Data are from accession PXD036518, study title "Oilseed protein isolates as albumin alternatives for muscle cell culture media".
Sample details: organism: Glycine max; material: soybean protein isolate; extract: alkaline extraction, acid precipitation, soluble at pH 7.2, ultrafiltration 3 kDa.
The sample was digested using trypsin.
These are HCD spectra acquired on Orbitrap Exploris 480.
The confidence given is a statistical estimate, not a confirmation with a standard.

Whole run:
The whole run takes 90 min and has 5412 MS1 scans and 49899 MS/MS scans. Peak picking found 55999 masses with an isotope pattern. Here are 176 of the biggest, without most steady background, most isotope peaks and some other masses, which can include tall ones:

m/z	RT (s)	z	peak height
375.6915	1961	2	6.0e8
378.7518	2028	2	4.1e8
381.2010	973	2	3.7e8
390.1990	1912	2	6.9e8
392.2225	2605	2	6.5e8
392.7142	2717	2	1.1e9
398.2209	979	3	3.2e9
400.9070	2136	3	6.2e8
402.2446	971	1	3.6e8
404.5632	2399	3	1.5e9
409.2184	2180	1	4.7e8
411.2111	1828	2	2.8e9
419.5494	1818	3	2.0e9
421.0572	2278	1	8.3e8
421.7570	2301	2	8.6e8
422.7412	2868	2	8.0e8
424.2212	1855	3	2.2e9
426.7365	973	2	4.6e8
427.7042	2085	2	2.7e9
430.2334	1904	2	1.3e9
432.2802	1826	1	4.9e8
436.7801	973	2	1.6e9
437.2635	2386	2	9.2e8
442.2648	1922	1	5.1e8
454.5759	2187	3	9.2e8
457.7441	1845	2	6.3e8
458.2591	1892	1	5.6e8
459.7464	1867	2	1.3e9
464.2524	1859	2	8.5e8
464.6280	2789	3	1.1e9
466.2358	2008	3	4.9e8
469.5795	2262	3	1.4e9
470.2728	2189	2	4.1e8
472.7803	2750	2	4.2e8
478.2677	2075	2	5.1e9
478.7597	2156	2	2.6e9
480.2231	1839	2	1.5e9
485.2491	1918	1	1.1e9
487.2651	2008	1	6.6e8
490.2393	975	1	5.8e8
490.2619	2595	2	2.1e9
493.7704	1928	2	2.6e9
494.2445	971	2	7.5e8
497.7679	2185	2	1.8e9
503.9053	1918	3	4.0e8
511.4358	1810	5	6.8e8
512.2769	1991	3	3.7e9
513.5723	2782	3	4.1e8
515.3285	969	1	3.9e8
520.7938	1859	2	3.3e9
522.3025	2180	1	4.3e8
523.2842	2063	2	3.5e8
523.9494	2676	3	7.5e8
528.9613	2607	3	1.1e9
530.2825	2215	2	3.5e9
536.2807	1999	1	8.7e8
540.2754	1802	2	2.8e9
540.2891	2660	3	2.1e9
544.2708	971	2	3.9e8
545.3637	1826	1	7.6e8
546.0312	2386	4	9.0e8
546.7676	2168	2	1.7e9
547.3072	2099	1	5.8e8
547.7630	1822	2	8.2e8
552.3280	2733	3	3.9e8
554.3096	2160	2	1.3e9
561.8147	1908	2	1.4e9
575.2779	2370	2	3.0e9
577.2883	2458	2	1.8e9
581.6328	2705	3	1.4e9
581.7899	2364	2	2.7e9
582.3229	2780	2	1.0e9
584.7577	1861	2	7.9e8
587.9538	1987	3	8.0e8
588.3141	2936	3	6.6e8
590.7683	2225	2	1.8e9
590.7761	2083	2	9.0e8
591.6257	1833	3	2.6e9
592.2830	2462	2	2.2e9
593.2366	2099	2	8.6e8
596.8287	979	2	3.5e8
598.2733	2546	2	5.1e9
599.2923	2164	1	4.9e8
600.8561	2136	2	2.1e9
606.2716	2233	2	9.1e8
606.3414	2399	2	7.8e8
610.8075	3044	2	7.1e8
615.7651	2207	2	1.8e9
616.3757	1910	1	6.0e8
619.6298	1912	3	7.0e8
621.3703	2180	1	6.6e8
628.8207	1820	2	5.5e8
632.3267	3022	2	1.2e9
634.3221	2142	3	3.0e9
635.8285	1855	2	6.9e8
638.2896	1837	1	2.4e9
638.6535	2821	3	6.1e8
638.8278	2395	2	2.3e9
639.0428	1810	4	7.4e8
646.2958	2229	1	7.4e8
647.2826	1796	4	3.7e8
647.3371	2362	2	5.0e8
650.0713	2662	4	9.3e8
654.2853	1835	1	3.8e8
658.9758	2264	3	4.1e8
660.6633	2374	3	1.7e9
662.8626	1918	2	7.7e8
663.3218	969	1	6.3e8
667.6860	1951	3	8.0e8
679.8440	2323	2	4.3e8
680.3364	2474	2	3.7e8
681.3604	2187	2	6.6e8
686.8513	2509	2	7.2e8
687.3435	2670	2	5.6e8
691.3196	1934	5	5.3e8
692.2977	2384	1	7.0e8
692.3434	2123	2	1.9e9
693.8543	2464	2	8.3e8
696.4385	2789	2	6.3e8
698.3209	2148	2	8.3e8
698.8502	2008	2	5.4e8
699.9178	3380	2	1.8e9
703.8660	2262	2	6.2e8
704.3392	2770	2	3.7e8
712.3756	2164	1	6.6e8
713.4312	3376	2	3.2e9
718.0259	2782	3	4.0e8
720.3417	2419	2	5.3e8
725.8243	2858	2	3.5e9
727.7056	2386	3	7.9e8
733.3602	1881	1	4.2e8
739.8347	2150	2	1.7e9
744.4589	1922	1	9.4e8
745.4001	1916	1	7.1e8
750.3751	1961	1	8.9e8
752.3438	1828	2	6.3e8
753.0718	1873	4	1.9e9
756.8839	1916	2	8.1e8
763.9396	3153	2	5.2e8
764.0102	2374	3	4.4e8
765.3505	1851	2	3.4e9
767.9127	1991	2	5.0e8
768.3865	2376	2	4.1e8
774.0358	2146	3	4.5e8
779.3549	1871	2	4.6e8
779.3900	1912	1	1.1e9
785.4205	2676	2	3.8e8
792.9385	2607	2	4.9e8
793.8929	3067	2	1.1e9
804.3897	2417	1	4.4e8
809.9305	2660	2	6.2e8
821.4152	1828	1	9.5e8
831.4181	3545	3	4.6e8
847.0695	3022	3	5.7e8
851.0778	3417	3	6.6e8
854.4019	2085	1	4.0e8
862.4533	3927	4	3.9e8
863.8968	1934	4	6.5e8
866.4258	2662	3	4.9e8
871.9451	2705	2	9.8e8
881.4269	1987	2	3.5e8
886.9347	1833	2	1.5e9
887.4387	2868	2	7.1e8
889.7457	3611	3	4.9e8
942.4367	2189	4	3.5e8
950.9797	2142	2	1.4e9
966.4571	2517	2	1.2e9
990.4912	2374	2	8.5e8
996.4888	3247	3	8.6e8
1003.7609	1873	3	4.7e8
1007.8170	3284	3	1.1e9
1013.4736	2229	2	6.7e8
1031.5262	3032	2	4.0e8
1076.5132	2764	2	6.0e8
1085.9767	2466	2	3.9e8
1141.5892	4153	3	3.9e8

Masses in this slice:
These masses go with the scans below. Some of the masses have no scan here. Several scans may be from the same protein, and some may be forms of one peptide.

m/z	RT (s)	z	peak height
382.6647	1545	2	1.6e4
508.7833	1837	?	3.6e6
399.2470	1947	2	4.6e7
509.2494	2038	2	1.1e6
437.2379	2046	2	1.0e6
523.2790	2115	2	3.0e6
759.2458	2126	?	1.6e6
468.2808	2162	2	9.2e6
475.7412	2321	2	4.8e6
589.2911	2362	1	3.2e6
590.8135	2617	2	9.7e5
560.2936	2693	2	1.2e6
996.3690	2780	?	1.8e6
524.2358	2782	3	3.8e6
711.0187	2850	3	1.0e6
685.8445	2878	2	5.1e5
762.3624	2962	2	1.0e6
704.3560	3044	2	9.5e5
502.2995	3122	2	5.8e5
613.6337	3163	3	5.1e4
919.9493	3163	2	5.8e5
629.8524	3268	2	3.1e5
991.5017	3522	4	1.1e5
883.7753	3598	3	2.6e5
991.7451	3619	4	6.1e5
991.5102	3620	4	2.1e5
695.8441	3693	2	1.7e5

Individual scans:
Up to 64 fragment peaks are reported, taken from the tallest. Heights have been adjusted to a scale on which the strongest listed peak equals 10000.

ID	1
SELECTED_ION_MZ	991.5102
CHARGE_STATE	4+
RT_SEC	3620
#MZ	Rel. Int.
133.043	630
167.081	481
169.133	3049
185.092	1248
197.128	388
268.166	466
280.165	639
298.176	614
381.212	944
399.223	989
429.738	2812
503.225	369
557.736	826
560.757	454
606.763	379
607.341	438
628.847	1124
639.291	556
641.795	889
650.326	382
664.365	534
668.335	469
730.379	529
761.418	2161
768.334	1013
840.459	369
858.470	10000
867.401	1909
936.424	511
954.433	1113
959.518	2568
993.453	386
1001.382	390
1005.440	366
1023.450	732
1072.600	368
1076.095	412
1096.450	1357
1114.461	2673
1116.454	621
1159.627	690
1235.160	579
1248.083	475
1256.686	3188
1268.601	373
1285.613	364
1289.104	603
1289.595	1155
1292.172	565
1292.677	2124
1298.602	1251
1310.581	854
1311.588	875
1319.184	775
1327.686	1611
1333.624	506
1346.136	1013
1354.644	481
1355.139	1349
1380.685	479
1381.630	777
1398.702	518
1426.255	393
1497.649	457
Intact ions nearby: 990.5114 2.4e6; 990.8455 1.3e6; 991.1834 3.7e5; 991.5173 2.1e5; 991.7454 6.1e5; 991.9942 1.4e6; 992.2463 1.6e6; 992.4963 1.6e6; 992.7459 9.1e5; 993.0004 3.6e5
Ion assignments:
* 607.34 = y5
* 664.37 = y6
* 761.42 = y7
* 381.21 = y7 2+
* 858.47 = y8
* 429.74 = y8 2+
* 959.52 = y9
* 1072.60 = y10
* 1159.63 = y11
* 1256.69 = y12
* 628.85 = y12 2+
* 639.29 = b5
* 768.33 = b6
* 867.40 = b7
* 954.43 = b8
* 1114.46 = b9
* 557.74 = b9 2+
* 1310.58 = b11
* 1381.63 = b12
* 840.46 = y8-H2O
* 936.42 = b8-H2O
* 1096.45 = b9-H2O
* 1289.10 = b23-NH3 2+
* 167.08 = int(PS-H2O)
* 169.13 = int(PV-CO)
* 185.09 = int(PS)
* 197.13 = int(PV)
* 268.17 = int(PVA)
* 280.17 = int(LPS-H2O)
* 298.18 = int(LPS)
* 399.22 = int(TLPS)
* 133.04 = immonium C(cam)
* 1289.60 = b23-NH3 2+ isotope
* 1311.59 = b11 isotope
Match: IDLC[+57.0215]HEVSC[+57.0215]PVANGNFLISHTQTLPSITPPGPYSLK
Reliability: highly likely
From: MD-2-related lipid-recognition domain-containing protein (LOC100500058, C6SZX0)

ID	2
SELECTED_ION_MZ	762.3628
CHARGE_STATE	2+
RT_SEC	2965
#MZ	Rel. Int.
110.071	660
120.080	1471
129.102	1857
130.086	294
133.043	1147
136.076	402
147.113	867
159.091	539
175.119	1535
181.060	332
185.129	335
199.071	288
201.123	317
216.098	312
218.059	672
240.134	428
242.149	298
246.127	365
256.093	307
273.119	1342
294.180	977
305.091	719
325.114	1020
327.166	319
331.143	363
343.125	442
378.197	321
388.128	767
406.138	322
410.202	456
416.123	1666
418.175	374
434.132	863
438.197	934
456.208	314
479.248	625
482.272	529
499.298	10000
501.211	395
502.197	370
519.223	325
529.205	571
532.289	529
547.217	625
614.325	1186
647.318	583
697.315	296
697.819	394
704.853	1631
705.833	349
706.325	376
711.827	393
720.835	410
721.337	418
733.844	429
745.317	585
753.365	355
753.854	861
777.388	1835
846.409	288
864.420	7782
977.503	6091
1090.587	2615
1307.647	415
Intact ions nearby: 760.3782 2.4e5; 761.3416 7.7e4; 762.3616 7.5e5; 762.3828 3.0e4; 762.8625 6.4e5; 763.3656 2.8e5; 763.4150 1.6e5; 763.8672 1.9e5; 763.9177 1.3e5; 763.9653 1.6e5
Ion assignments:
* 175.12 = y1
* 499.30 = y4
* 614.33 = y5
* 777.39 = y6
* 864.42 = y7
* 977.50 = y8
* 1090.59 = y9
* 1307.65 = y11
* 434.13 = b4
* 547.22 = b5
* 482.27 = y4-NH3
* 846.41 = y7-H2O
* 199.07 = b2-H2O
* 256.09 = b3-H2O
* 416.12 = b4-H2O
* 529.21 = b5-H2O
* 406.14 = a4
* 519.22 = a5
* 753.85 = parent-NH3 2+
* 201.12 = int(LS)
* 218.06 = int(GC[+57.0215])
* 305.09 = int(SGC[+57.0215])
* 331.14 = int(GC[+57.0215]L)
* 418.18 = int(SGC[+57.0215]L)
* 133.04 = immonium C(cam)
* 136.08 = immonium Y
Match: ESGC[+57.0215]LLSYDPNLR
Reliability: more likely than not
Competing matches: ESGC[+57.0215]ILSYDPNLR [less likely]
From: fructokinase (LOC100814192, I1M561)

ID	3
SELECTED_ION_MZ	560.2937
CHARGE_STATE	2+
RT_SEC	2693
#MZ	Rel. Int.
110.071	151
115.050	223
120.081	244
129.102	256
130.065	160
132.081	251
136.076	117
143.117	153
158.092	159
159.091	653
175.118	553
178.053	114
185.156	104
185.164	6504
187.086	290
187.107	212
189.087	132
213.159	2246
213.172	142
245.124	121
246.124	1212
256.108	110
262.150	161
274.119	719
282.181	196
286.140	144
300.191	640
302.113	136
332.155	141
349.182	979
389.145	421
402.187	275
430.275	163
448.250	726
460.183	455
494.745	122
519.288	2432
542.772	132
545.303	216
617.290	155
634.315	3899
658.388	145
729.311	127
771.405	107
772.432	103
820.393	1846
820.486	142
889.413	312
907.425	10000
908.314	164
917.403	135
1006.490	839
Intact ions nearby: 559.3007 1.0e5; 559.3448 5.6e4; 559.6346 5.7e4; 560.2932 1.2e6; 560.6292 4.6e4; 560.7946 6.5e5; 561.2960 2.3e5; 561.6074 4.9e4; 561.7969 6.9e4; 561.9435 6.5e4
Ion assignments:
* 175.12 = y1
* 262.15 = y2
* 349.18 = y3
* 448.25 = y4
* 519.29 = y5
* 634.32 = y6
* 820.39 = y7
* 907.43 = y8
* 1006.49 = y9
* 213.16 = b2
* 300.19 = b3
* 771.41 = b7
* 158.09 = y1-NH3
* 245.12 = y2-NH3
* 332.16 = y3-NH3
* 617.29 = y6-NH3
* 402.19 = y7-NH3 2+
* 889.41 = y8-H2O
* 494.75 = y9-H2O 2+
* 282.18 = b3-H2O
* 185.16 = a2
* 187.11 = int(VS)
* 246.12 = int(SW-CO)
* 256.11 = int(SW-H2O)
* 274.12 = int(SW)
* 286.14 = int(DAV)
* 302.11 = int(WD)
* 389.15 = int(SWD)
* 460.18 = int(SWDA)
* 159.09 = immonium W
Match: LVSWDAVSSR
Reliability: almost certain
From: Superoxide dismutase [Fe], chloroplastic (SODB, P28759)

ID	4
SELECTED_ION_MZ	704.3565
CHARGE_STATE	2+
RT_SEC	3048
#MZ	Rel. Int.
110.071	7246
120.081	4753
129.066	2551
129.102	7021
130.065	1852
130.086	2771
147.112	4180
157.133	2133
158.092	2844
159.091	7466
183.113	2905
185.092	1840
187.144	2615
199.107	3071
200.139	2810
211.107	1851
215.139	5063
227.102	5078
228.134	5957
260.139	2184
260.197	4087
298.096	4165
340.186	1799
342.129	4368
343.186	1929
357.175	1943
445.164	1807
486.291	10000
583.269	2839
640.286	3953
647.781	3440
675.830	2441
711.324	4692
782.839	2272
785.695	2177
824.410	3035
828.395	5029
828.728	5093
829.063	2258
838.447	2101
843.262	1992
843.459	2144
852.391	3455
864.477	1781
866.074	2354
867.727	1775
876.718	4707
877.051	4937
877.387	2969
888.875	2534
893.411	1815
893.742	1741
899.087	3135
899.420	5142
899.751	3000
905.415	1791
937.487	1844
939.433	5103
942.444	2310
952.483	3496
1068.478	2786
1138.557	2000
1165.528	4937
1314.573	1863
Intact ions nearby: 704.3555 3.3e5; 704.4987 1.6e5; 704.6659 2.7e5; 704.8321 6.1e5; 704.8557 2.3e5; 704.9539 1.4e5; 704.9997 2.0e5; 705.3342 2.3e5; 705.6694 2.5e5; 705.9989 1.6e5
Ion assignments:
* 147.11 = y1
* 864.48 = y8
* 298.10 = b2
* 445.16 = b3
* 942.44 = b8
* 129.10 = y1-H2O
* 130.09 = y1-NH3
* 200.14 = y2-H2O
* 110.07 = immonium H
* 120.08 = immonium F
Match: C[+57.0215]HFVGIDIFTAK
Reliability: more likely than not
From: Eukaryotic translation initiation factor 5A (LOC100499632, C6ZHS4), if the peptide is right

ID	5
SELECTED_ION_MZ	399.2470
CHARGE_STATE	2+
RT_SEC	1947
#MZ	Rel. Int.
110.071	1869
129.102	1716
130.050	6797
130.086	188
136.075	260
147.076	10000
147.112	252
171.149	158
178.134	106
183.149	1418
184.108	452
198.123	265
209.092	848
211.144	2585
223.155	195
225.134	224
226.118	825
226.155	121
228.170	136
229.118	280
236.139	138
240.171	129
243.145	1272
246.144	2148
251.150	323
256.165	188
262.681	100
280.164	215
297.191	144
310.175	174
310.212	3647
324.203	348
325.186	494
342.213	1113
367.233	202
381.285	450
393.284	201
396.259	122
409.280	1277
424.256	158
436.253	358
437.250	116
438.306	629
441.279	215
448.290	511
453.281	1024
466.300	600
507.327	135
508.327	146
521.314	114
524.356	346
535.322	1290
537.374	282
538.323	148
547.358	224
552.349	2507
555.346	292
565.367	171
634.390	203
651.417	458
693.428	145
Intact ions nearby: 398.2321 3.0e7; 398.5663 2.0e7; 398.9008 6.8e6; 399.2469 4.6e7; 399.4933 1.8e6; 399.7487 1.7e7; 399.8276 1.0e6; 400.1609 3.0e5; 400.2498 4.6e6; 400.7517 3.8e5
Ion assignments:
* 147.08 = y1
* 226.16 = b2
* 438.31 = b4
* 537.37 = b5
* 651.42 = b6
* 130.05 = y1-NH3
* 211.14 = b4-NH3 2+
* 634.39 = b6-NH3
* 310.21 = int(PIV)
* 409.28 = int(PIVV)
Match: KPIVVNQ
Reliability: more likely than not
From: Uncharacterized protein (HID58_048087, A0ABQ8B147, Brassica napus), if the peptide is right

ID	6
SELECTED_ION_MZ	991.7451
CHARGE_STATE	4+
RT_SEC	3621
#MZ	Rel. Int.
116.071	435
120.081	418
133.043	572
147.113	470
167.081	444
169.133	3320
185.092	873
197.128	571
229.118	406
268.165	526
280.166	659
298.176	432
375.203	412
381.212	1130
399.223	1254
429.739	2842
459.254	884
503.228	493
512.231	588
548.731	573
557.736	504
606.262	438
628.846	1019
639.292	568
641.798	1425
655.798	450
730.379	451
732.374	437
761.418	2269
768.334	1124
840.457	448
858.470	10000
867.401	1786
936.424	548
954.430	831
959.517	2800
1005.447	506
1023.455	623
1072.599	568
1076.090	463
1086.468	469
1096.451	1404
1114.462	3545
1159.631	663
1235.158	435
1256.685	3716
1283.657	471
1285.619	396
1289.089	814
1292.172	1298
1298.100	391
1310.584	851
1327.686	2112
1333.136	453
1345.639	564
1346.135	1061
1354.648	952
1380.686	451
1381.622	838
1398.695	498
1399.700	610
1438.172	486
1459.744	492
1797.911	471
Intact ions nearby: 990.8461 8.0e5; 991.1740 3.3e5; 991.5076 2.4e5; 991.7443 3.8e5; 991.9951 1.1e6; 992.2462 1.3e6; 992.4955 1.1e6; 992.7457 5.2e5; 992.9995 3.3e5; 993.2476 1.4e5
Ion assignments:
* 147.11 = y1
* 761.42 = y7
* 381.21 = y7 2+
* 858.47 = y8
* 429.74 = y8 2+
* 959.52 = y9
* 1072.60 = y10
* 1159.63 = y11
* 1256.69 = y12
* 628.85 = y12 2+
* 1076.09 = y20 2+
* 1235.16 = y23 2+
* 1292.17 = y24 2+
* 1327.69 = y25 2+
* 229.12 = b2
* 639.29 = b5
* 768.33 = b6
* 867.40 = b7
* 954.43 = b8
* 1114.46 = b9
* 557.74 = b9 2+
* 606.26 = b10 2+
* 1310.58 = b11
* 655.80 = b11 2+
* 1381.62 = b12
* 1298.10 = b23 2+
* 1354.65 = b24 2+
* 840.46 = y8-H2O
* 1283.66 = y24-NH3 2+
* 936.42 = b8-H2O
* 1096.45 = b9-H2O
* 548.73 = b9-H2O 2+
* 1289.09 = b23-H2O 2+
* 1345.64 = b24-H2O 2+
* 1346.14 = b24-NH3 2+
* 1438.17 = b26-NH3 2+
* 1086.47 = a9
* 167.08 = int(PS-H2O)
* 169.13 = int(PV-CO)
* 185.09 = int(PS)
* 197.13 = int(PV)
* 268.17 = int(PVA)
* 280.17 = int(LPS-H2O)
* 298.18 = int(LPS)
* 375.20 = int(NFL)
* 399.22 = int(TLPS)
* 120.08 = immonium F
* 133.04 = immonium C(cam)
Match: IDLC[+57.0215]HEVSC[+57.0215]PVANGNFLISHTQ[+0.9840]TLPSITPPGPYSLK
Reliability: about even
Competing matches: IDLC[+57.0215]HEVSC[+57.0215]PVANGN[+0.9840]FLISHTQTLPSITPPGPYSLK [less likely]; IDLC[+57.0215]HEVSC[+57.0215]PVAN[+0.9840]GNFLISHTQTLPSITPPGPYSLK [less likely]
From: MD-2-related lipid-recognition domain-containing protein (LOC100500058, C6SZX0)

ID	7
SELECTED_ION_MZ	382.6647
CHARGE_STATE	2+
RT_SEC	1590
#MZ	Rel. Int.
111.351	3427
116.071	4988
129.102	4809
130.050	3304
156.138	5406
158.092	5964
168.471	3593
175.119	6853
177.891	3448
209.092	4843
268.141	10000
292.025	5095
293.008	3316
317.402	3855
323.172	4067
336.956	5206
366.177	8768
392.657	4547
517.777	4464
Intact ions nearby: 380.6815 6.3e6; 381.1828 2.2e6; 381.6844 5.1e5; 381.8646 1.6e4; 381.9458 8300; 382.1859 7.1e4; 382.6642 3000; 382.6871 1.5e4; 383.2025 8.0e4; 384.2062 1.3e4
Ion assignments: none made
Match: unidentified

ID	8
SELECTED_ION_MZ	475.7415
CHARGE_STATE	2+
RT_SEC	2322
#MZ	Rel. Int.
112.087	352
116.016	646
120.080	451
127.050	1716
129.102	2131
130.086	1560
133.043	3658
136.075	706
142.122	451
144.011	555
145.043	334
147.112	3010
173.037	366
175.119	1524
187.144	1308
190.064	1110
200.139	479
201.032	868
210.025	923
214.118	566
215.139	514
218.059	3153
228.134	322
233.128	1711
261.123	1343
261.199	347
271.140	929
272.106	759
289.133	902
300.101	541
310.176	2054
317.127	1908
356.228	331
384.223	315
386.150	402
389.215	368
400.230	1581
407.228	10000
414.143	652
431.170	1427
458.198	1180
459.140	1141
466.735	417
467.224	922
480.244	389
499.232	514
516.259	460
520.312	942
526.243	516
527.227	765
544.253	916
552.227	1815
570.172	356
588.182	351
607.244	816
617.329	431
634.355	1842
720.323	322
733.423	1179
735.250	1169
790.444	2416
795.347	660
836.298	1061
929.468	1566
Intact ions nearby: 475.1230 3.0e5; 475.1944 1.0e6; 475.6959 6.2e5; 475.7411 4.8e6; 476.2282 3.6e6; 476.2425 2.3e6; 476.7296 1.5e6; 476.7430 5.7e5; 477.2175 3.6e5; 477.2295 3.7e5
Ion assignments:
* 147.11 = y1
* 310.18 = y2
* 407.23 = y3
* 520.31 = y4
* 634.36 = y5
* 733.42 = y6
* 790.44 = y7
* 218.06 = b2
* 317.13 = b3
* 431.17 = b4
* 544.25 = b5
* 129.10 = y1-H2O
* 130.09 = y1-NH3
* 389.22 = y3-H2O
* 617.33 = y5-NH3
* 414.14 = b4-NH3
* 526.24 = b5-H2O
* 527.23 = b5-NH3
* 133.04 = a1
* 190.06 = a2
* 289.13 = a3
* 516.26 = a5
* 466.74 = parent-H2O 2+
* 467.22 = parent-NH3 2+
* 200.14 = int(NI-CO)
* 214.12 = int(VN)
* 228.13 = int(NI)
* 233.13 = int(PY-CO)
* 261.12 = int(PY)
* 271.14 = int(GVN)
* 384.22 = int(GVNI)
* 136.08 = immonium Y
Match: C[+57.0215]GVNIPYK
Reliability: almost certain
From: Non-specific lipid-transfer protein 2 (LTP2, Q42615, Brassica napus) (or a close relative)

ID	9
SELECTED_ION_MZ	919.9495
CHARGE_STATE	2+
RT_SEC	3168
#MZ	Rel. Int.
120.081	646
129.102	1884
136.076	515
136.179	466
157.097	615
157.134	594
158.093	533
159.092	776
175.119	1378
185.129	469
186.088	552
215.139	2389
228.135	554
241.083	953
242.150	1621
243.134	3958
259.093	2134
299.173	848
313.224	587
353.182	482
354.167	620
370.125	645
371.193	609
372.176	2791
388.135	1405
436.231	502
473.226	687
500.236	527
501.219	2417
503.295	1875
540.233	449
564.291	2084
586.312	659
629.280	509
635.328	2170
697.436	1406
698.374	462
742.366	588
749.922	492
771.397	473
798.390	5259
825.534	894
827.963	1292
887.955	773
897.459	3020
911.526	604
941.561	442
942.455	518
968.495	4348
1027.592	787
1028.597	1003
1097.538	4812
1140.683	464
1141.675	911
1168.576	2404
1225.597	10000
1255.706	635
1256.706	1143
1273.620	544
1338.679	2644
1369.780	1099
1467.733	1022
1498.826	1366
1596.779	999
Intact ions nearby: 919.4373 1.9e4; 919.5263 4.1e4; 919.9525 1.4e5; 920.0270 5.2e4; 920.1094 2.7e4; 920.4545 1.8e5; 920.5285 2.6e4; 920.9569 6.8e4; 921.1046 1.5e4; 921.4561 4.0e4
Ion assignments:
* 175.12 = y1
* 436.23 = y3
* 564.29 = y5
* 635.33 = y6
* 798.39 = y7
* 897.46 = y8
* 968.50 = y9
* 1097.54 = y10
* 1168.58 = y11
* 1225.60 = y12
* 1338.68 = y13
* 1467.73 = y14
* 1596.78 = y15
* 243.13 = b2
* 372.18 = b3
* 501.22 = b4
* 742.37 = b7
* 158.09 = y1-NH3
* 354.17 = b3-H2O
* 215.14 = a2
* 473.23 = a4
* 186.09 = int(AN)
* 241.08 = int(EE-H2O)
* 242.15 = int(LGA)
* 259.09 = int(EE)
* 370.13 = int(EEE-H2O)
* 371.19 = int(ELGA)
* 388.14 = int(EEE)
* 120.08 = immonium F
* 136.08 = immonium Y
Match: IEEELGAEAVYAGANFR
Reliability: almost certain
From: phosphopyruvate hydratase (LOC547752, I1NAI7)

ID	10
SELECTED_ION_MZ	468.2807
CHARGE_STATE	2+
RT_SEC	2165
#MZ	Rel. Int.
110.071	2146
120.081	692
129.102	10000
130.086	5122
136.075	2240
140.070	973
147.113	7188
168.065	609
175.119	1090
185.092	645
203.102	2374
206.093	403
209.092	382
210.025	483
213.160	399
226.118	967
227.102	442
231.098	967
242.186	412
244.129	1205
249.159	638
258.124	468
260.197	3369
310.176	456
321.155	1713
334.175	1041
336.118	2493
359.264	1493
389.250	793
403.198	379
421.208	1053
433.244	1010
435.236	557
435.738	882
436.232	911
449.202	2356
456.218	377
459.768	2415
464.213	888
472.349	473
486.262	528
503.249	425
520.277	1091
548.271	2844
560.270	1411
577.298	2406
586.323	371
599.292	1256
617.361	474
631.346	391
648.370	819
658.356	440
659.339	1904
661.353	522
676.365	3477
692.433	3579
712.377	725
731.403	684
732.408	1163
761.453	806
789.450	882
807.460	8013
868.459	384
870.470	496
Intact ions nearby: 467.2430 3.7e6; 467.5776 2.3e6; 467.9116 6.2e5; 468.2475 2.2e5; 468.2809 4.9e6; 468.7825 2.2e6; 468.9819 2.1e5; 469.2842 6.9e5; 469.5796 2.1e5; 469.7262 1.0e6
Ion assignments:
* 147.11 = y1
* 260.20 = y2
* 359.26 = y3
* 472.35 = y4
* 692.43 = y6
* 807.46 = y7
* 244.13 = b2
* 464.21 = b4
* 577.30 = b5
* 676.37 = b6
* 789.45 = b7
* 129.10 = y1-H2O
* 130.09 = y1-NH3
* 242.19 = y2-H2O
* 226.12 = b2-H2O
* 227.10 = b2-NH3
* 560.27 = b5-NH3
* 658.36 = b6-H2O
* 659.34 = b6-NH3
* 648.37 = a6
* 761.45 = a7
* 459.77 = parent-NH3 2+
* 213.16 = int(IV)
* 334.18 = int(GYI)
* 336.12 = int(N[+0.9840]GY)
* 433.24 = int(GYIV)
* 449.20 = int(N[+0.9840]GYI)
* 136.08 = immonium Y
Match: KN[+0.9840]GYIVIK
Reliability: almost certain
From: Eukaryotic translation initiation factor 5A (LOC100499632, C6ZHS4)

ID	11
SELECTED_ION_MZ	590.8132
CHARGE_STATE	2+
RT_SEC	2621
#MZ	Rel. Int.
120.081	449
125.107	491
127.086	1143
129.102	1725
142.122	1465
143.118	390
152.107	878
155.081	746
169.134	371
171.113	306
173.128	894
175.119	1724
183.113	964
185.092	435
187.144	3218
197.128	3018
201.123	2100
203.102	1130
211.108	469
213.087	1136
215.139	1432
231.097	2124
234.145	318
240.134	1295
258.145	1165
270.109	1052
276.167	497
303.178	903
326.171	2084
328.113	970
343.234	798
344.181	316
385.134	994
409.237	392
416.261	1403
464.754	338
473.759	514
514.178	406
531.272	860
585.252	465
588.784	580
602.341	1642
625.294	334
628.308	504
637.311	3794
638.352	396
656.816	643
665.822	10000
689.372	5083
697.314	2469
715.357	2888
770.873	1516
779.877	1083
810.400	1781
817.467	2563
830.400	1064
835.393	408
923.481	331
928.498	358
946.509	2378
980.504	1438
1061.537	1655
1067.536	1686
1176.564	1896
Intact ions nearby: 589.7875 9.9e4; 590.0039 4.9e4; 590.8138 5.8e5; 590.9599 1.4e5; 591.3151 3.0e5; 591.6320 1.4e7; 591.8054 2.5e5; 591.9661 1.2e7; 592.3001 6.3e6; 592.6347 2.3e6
Ion assignments:
* 175.12 = y1
* 276.17 = y2
* 697.31 = y5
* 810.40 = y6
* 923.48 = y7
* 980.50 = y8
* 1067.54 = y9
* 201.12 = b2
* 258.15 = b3
* 183.11 = b2-H2O
* 240.13 = b3-H2O
* 173.13 = a2
Match: ISGLIYEETR
Reliability: almost certain
From: Histone H4 (P0CG89)
Likely co-fragmented peptide: LTEVGPDDEKSWLQR (3+), giving b2 215.14, y2 303.18, b3 344.18, y3 416.26, y4 602.34, y5 689.37, y6 817.47, y7 946.51, y8 1061.54, y9 1176.56

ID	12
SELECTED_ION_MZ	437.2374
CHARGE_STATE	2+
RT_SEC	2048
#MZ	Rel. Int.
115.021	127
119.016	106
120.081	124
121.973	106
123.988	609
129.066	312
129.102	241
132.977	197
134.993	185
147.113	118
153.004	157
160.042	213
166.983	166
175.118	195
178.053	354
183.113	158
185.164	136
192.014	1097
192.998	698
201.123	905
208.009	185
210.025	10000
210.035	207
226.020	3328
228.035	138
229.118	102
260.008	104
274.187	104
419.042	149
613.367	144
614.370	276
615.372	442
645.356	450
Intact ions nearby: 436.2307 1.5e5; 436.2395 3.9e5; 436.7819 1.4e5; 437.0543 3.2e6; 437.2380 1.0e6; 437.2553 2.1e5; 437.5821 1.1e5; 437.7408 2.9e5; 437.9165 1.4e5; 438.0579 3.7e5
Ion assignments: none made
Match: no peptide assigned

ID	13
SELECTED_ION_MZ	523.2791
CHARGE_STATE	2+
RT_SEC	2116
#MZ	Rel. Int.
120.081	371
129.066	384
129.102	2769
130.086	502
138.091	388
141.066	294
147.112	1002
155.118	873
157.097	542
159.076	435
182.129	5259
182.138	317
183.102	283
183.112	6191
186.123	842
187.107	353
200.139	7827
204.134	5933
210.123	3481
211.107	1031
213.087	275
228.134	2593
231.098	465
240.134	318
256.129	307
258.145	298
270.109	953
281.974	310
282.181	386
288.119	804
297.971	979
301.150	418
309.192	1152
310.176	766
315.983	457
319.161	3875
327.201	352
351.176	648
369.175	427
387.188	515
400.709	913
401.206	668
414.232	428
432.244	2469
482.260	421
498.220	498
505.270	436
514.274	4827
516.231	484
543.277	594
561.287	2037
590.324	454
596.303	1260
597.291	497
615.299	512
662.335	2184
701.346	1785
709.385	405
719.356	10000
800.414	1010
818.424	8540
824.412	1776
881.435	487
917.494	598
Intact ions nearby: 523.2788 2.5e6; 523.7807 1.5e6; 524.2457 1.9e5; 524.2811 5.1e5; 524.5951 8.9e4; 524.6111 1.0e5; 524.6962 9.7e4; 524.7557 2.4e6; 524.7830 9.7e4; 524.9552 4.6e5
Ion assignments:
* 147.11 = y1
* 204.13 = y2
* 319.16 = y3
* 432.24 = y4
* 561.29 = y5
* 662.34 = y6
* 719.36 = y7
* 818.42 = y8
* 917.49 = y9
* 228.13 = b2
* 327.20 = b3
* 129.10 = y1-H2O
* 130.09 = y1-NH3
* 186.12 = y2-H2O
* 187.11 = y2-NH3
* 301.15 = y3-H2O
* 414.23 = y4-H2O
* 543.28 = y5-H2O
* 701.35 = y7-H2O
* 351.18 = y7-H2O 2+
* 800.41 = y8-H2O
* 400.71 = y8-H2O 2+
* 401.21 = y8-NH3 2+
* 210.12 = b2-H2O
* 211.11 = b2-NH3
* 309.19 = b3-H2O
* 310.18 = b3-NH3
* 596.30 = b6-H2O
* 597.29 = b6-NH3
* 709.39 = b7-H2O
* 824.41 = b8-H2O
* 881.44 = b9-H2O
* 200.14 = a2
* 514.27 = parent-H2O 2+
* 141.07 = int(GT-H2O)
* 157.10 = int(VG)
* 159.08 = int(GT)
* 213.09 = int(TE-H2O)
* 231.10 = int(TE)
* 240.13 = int(VGT-H2O)
* 258.15 = int(VGT)
* 270.11 = int(GTE-H2O)
* 288.12 = int(GTE)
* 387.19 = int(VGTE)
Match: QVVGTELDGK
Reliability: almost certain
From: Superoxide dismutase [Fe], chloroplastic (SODB, P28759)

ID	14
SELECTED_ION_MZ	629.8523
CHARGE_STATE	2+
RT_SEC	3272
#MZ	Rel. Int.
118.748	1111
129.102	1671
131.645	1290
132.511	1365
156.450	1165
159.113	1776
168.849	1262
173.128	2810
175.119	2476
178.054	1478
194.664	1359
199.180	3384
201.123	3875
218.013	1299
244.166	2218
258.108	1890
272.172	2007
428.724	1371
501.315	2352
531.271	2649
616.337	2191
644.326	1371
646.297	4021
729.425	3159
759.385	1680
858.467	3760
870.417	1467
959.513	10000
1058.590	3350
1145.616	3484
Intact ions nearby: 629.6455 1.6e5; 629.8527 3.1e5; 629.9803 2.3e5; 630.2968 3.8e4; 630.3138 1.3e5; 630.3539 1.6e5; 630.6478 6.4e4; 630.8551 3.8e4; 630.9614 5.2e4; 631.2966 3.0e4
Ion assignments:
* 175.12 = y1
* 501.32 = y4
* 616.34 = y5
* 729.43 = y6
* 858.47 = y7
* 959.51 = y8
* 1058.59 = y9
* 1145.62 = y10
* 201.12 = b2
* 173.13 = a2
Match: ISVTELDNVLR
Reliability: almost certain
From: EF-hand domain-containing protein (GLYMA_05G245600, A0A0R0K5I7)

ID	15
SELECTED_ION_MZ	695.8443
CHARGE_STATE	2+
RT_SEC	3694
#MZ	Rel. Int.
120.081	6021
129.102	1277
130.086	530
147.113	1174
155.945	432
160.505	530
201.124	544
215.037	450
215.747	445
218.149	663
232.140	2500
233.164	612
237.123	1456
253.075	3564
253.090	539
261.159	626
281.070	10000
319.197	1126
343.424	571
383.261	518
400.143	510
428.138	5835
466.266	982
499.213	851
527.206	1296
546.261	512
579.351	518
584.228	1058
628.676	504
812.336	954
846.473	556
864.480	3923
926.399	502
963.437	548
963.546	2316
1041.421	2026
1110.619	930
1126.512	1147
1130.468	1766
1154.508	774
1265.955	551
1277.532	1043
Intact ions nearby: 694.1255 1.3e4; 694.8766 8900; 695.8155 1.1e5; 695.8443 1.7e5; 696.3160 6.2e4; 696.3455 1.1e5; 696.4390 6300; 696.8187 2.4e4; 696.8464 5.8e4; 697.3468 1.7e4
Ion assignments:
* 147.11 = y1
* 218.15 = y2
* 319.20 = y3
* 466.27 = y4
* 579.35 = y5
* 864.48 = y8
* 963.55 = y9
* 1110.62 = y10
* 281.07 = b2
* 428.14 = b3
* 527.21 = b4
* 584.23 = b5
* 812.34 = b7
* 129.10 = y1-H2O
* 130.09 = y1-NH3
* 201.12 = y2-NH3
* 846.47 = y8-H2O
* 253.08 = a2
* 400.14 = a3
* 499.21 = a4
* 233.16 = int(IF-CO)
* 261.16 = int(IF)
* 120.08 = immonium F
Match: C[+39.9949]HFVGIDIFTAK
Reliability: more likely than not
From: Eukaryotic translation initiation factor 5A (LOC100499632, C6ZHS4), if the peptide is right

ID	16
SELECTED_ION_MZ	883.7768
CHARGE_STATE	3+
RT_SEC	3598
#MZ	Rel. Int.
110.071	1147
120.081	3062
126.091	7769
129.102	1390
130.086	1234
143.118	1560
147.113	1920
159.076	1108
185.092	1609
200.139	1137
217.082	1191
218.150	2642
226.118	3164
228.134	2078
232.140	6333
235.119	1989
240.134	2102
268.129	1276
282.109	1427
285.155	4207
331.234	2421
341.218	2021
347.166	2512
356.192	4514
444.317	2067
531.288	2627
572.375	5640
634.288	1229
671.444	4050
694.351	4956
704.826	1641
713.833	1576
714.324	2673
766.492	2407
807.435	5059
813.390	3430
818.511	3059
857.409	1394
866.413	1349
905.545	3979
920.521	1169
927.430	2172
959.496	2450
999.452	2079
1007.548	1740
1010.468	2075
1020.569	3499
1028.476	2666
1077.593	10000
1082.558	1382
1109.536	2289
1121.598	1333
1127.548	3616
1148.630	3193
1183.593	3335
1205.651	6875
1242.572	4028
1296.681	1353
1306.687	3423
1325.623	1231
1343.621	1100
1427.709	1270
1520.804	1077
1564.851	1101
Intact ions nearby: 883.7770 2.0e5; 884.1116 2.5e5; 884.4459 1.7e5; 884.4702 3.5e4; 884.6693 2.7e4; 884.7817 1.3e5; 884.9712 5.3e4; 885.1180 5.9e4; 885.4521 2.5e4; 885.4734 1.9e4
Ion assignments:
* 147.11 = y1
* 218.15 = y2
* 331.23 = y3
* 444.32 = y4
* 572.38 = y6
* 671.44 = y7
* 818.51 = y8
* 905.55 = y9
* 1020.57 = y10
* 1077.59 = y11
* 1148.63 = y12
* 1205.65 = y13
* 1306.69 = y14
* 714.32 = b7
* 813.39 = b8
* 927.43 = b9
* 1028.48 = b10
* 1127.55 = b11
* 1242.57 = b12
* 1343.62 = b13
* 129.10 = y1-H2O
* 130.09 = y1-NH3
* 200.14 = y2-H2O
* 959.50 = y20-H2O 2+
* 226.12 = b3-H2O
* 1010.47 = b10-H2O
* 1109.54 = b11-H2O
* 713.83 = b14-H2O 2+
* 159.08 = int(TG)
* 217.08 = int(DT)
* 228.13 = int(VGA)
* 341.22 = int(VGAL)
* 110.07 = immonium H
* 120.08 = immonium F
Match: GSVDAFHVNTVDTTGAGDSFVGALLAK
Reliability: almost certain
From: fructokinase (LOC100814192, I1M561)

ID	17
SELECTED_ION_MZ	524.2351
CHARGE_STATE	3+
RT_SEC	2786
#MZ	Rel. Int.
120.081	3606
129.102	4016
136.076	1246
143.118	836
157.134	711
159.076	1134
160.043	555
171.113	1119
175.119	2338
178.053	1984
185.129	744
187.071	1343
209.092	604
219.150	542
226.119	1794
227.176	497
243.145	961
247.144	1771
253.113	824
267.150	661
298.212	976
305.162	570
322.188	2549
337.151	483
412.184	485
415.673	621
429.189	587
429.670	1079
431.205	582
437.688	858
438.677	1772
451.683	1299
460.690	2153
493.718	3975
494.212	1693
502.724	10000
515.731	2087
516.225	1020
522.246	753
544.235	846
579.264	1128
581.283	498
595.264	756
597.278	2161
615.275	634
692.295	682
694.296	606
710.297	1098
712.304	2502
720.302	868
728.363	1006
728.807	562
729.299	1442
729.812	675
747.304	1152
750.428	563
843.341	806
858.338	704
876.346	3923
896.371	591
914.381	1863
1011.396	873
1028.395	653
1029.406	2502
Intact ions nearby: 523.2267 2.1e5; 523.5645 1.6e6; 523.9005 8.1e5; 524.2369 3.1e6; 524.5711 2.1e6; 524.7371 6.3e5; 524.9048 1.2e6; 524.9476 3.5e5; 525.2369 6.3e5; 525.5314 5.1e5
Ion assignments: none made
Match: not identified

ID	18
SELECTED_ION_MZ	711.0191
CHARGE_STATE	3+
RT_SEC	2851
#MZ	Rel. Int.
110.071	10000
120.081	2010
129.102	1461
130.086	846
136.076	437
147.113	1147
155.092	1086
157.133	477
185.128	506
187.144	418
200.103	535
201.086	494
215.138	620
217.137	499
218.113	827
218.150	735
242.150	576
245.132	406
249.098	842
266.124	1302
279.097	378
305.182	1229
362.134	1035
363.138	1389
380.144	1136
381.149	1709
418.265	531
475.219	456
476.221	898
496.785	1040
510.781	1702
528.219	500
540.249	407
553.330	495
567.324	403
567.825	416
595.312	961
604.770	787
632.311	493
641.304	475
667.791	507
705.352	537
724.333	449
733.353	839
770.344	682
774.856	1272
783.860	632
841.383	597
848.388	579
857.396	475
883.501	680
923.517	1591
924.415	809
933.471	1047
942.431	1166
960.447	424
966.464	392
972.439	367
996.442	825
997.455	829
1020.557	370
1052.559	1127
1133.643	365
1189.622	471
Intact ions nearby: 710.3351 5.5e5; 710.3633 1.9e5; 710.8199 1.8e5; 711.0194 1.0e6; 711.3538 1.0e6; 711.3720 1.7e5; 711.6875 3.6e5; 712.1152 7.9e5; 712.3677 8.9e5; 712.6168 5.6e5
Ion assignments:
* 147.11 = y1
* 218.15 = y2
* 305.18 = y3
* 418.27 = y4
* 923.52 = y9
* 1052.56 = y10
* 1189.62 = y11
* 595.31 = y11 2+
* 933.47 = y17 2+
* 266.12 = b2
* 381.15 = b3
* 528.22 = b4
* 641.30 = b5
* 770.34 = b6
* 841.38 = b7
* 942.43 = b8
* 540.25 = b9 2+
* 604.77 = b10 2+
* 783.86 = b14 2+
* 857.40 = b15 2+
* 129.10 = y1-H2O
* 130.09 = y1-NH3
* 249.10 = b2-NH3
* 363.14 = b3-H2O
* 924.42 = b8-H2O
* 667.79 = b12-H2O 2+
* 724.33 = b13-H2O 2+
* 774.86 = b14-H2O 2+
* 848.39 = b15-H2O 2+
* 187.14 = int(LT-CO)
* 201.09 = int(EA)
* 215.14 = int(LT)
* 110.07 = immonium H
* 120.08 = immonium F
Match: HQDFIEATHEGSLTFLSAK
Reliability: almost certain
From: Aspartic proteinase (LOC100785602, K7KGI6)

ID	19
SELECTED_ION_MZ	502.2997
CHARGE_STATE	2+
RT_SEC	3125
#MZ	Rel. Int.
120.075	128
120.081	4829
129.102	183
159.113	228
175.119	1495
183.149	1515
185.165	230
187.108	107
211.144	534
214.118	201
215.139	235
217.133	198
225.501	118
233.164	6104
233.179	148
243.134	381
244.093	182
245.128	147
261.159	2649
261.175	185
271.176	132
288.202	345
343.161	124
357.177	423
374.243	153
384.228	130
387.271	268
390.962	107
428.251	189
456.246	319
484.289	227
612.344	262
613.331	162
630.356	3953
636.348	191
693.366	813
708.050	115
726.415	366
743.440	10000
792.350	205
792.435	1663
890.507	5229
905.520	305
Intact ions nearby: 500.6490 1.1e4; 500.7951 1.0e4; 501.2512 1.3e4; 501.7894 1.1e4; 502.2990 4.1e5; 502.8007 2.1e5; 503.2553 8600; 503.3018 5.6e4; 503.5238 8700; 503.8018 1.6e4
Ion assignments:
* 175.12 = y1
* 288.20 = y2
* 387.27 = y3
* 630.36 = y5
* 743.44 = y6
* 890.51 = y7
* 261.16 = b2
* 374.24 = b3
* 271.18 = y2-NH3
* 484.29 = y4-NH3
* 612.34 = y5-H2O
* 613.33 = y5-NH3
* 726.42 = y6-NH3
* 233.16 = a2
* 214.12 = int(NV)
* 215.14 = int(LE-CO)
* 243.13 = int(LE)
* 244.09 = int(EN)
* 343.16 = int(ENV)
* 357.18 = int(LEN)
* 456.25 = int(LENV)
* 120.08 = immonium F
Match: IFLENVIR
Reliability: highly likely
From: Histone H4 (P0CG89)

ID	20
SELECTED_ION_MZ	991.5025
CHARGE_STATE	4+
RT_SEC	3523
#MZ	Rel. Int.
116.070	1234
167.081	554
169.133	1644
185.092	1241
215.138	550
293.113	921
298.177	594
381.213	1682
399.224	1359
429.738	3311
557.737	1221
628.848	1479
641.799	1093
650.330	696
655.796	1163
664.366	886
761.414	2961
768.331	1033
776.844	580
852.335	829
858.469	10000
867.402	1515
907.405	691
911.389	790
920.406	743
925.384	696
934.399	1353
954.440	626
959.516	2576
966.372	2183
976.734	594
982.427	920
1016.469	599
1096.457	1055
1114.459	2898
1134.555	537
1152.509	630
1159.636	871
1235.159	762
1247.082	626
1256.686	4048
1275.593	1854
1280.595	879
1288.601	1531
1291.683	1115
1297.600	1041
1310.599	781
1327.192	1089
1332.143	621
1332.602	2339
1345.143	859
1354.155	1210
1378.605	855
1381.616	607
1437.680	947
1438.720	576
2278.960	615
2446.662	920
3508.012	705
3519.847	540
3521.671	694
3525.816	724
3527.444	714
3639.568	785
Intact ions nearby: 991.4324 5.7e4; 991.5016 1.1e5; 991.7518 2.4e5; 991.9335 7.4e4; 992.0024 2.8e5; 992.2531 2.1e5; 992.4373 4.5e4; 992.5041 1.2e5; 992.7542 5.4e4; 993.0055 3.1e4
The same precursor as scan 1, but 2 min earlier. Shared peaks include scan 1's y7, y7 2+, y8, y8 2+, y9, y11, y12 and y12 2+.
Ion assignments:
* 664.37 = y6
* 761.41 = y7
* 381.21 = y7 2+
* 858.47 = y8
* 429.74 = y8 2+
* 959.52 = y9
* 1159.64 = y11
* 1256.69 = y12
* 628.85 = y12 2+
* 1291.68 = y24 2+
* 1327.19 = y25 2+
* 768.33 = b6
* 867.40 = b7
* 954.44 = b8
* 1114.46 = b9
* 557.74 = b9 2+
* 1310.60 = b11
* 655.80 = b11 2+
* 1381.62 = b12
* 776.84 = b14 2+
* 907.41 = b16 2+
* 1247.08 = b22 2+
* 1297.60 = b23 2+
* 1354.16 = b24 2+
* 1096.46 = b9-H2O
* 1288.60 = b23-H2O 2+
* 1345.14 = b24-H2O 2+
* 1437.68 = b26-NH3 2+
* 167.08 = int(PS-H2O)
* 185.09 = int(PS)
* 215.14 = int(TL)
* 298.18 = int(LPS)
* 399.22 = int(TLPS)
Match: IDLC[+57.0215]HEVSC[+57.0215]PVANGNFLISHTQTLPSITPPGPYSLK
Reliability: highly likely
From: MD-2-related lipid-recognition domain-containing protein (LOC100500058, C6SZX0)

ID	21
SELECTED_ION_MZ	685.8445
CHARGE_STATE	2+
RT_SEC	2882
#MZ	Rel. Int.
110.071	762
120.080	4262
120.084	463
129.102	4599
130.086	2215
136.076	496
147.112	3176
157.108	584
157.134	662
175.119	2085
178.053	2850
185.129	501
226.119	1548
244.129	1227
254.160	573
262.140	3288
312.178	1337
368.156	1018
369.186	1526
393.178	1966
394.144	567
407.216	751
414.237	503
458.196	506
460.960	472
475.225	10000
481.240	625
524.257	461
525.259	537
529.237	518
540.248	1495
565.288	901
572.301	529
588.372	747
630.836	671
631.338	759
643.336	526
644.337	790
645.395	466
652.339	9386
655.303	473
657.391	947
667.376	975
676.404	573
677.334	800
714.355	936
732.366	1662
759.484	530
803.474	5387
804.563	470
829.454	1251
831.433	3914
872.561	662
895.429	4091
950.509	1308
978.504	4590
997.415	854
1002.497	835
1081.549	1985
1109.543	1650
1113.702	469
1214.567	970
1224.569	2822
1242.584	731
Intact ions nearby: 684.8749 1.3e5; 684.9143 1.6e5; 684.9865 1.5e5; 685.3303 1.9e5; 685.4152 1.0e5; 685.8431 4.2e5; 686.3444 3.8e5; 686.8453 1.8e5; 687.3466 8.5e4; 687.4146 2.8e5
Ion assignments:
* 147.11 = y1
* 262.14 = y2
* 393.18 = y3
* 540.25 = y4
* 1002.50 = y8
* 1214.57 = y10
* 254.16 = b2
* 369.19 = b3
* 732.37 = b6
* 831.43 = b7
* 978.50 = b8
* 1109.54 = b9
* 1224.57 = b10
* 129.10 = y1-H2O
* 130.09 = y1-NH3
* 244.13 = y2-H2O
* 714.36 = b6-H2O
* 407.22 = b7-H2O 2+
* 481.24 = b8-NH3 2+
* 950.51 = a8
* 1081.55 = a9
* 394.14 = int(FMD)
* 120.08 = immonium F
* 136.08 = immonium Y
Match: RPDYISVFMDK
Reliability: almost certain
From: Superoxide dismutase [Fe], chloroplastic (SODB, P28759)

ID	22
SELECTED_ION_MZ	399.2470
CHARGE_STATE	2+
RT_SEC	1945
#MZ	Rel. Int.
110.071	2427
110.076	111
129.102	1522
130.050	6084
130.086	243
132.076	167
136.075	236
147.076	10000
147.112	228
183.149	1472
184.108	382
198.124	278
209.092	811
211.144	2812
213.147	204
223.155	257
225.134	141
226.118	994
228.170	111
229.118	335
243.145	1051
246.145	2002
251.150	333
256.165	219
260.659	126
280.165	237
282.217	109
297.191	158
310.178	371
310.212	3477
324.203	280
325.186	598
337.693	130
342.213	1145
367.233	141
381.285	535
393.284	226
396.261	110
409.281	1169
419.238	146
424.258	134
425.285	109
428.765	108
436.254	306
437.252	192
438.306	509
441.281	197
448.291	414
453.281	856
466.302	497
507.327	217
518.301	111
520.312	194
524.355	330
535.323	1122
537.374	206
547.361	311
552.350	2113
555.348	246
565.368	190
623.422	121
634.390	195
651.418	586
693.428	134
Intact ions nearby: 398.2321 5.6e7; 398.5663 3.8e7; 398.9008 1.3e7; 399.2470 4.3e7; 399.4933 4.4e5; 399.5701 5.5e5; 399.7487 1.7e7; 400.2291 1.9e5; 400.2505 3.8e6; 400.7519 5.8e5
Ion assignments:
* 147.08 = y1
* 438.31 = b4
* 537.37 = b5
* 651.42 = b6
* 130.05 = y1-NH3
* 211.14 = b4-NH3 2+
* 634.39 = b6-NH3
* 623.42 = a6
* 310.21 = int(PIV)
* 409.28 = int(PIVV)
Match: KPIVVNQ
Reliability: more likely than not
From: Uncharacterized protein (HID58_048087, A0ABQ8B147, Brassica napus), if the peptide is right

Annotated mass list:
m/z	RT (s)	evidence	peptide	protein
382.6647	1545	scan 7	unassigned	-
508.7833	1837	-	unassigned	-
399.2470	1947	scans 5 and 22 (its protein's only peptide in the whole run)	KPIVVNQ (uncertain)	Uncharacterized protein (A0ABQ8B147), if the peptide is right (rests on one peptide)
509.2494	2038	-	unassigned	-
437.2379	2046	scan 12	unassigned	-
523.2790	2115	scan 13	QVVGTELDGK	SODB
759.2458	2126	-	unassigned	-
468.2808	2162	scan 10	KN[+0.9840]GYIVIK	Eukaryotic translation initiation factor 5A (C6ZHS4)
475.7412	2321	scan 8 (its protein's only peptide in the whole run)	C[+57.0215]GVNIPYK	LTP2 (or a close relative) (rests on one peptide)
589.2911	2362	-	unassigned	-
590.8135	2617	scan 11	ISGLIYEETR	Histone H4 (P0CG89)
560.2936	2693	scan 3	LVSWDAVSSR	SODB
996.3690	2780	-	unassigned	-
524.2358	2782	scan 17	unassigned	-
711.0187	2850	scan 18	HQDFIEATHEGSLTFLSAK	Aspartic proteinase (K7KGI6)
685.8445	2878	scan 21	RPDYISVFMDK	SODB
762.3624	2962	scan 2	ESGC[+57.0215]LLSYDPNLR (I or L uncertain)	fructokinase (I1M561)
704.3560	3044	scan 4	C[+57.0215]HFVGIDIFTAK (uncertain)	Eukaryotic translation initiation factor 5A (C6ZHS4), if the peptide is right
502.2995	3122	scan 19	IFLENVIR	Histone H4 (P0CG89)
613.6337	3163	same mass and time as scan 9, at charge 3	IEEELGAEAVYAGANFR	phosphopyruvate hydratase (I1NAI7)
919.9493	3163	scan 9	IEEELGAEAVYAGANFR	phosphopyruvate hydratase (I1NAI7)
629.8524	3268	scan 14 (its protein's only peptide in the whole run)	ISVTELDNVLR	EF-hand domain-containing protein (A0A0R0K5I7) (rests on one peptide)
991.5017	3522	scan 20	IDLC[+57.0215]HEVSC[+57.0215]PVANGNFLISHTQTLPSITPPGPYSLK	MD-2-related lipid-recognition domain-containing protein (C6SZX0)
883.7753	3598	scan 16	GSVDAFHVNTVDTTGAGDSFVGALLAK	fructokinase (I1M561)
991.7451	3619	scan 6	IDLC[+57.0215]HEVSC[+57.0215]PVANGNFLISHTQ[+0.9840]TLPSITPPGPYSLK (site uncertain)	MD-2-related lipid-recognition domain-containing protein (C6SZX0)
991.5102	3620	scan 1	IDLC[+57.0215]HEVSC[+57.0215]PVANGNFLISHTQTLPSITPPGPYSLK	MD-2-related lipid-recognition domain-containing protein (C6SZX0)
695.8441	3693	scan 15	C[+39.9949]HFVGIDIFTAK (uncertain)	Eukaryotic translation initiation factor 5A (C6ZHS4), if the peptide is right

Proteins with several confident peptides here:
- Scans 2 and 16: 2 peptides of fructokinase (LOC100814192, I1M561). These scans cover residues 167-179 and 253-279 of its 331 residues.
- Scans 3, 13 and 21: 3 peptides of Superoxide dismutase [Fe], chloroplastic (SODB, P28759). These scans cover residues 66-75 and 217-237 of its 248 residues.
- Scans 11 and 19: 2 peptides of Histone H4 (P0CG89). These scans cover residues 47-56 and 61-68 of its 103 residues.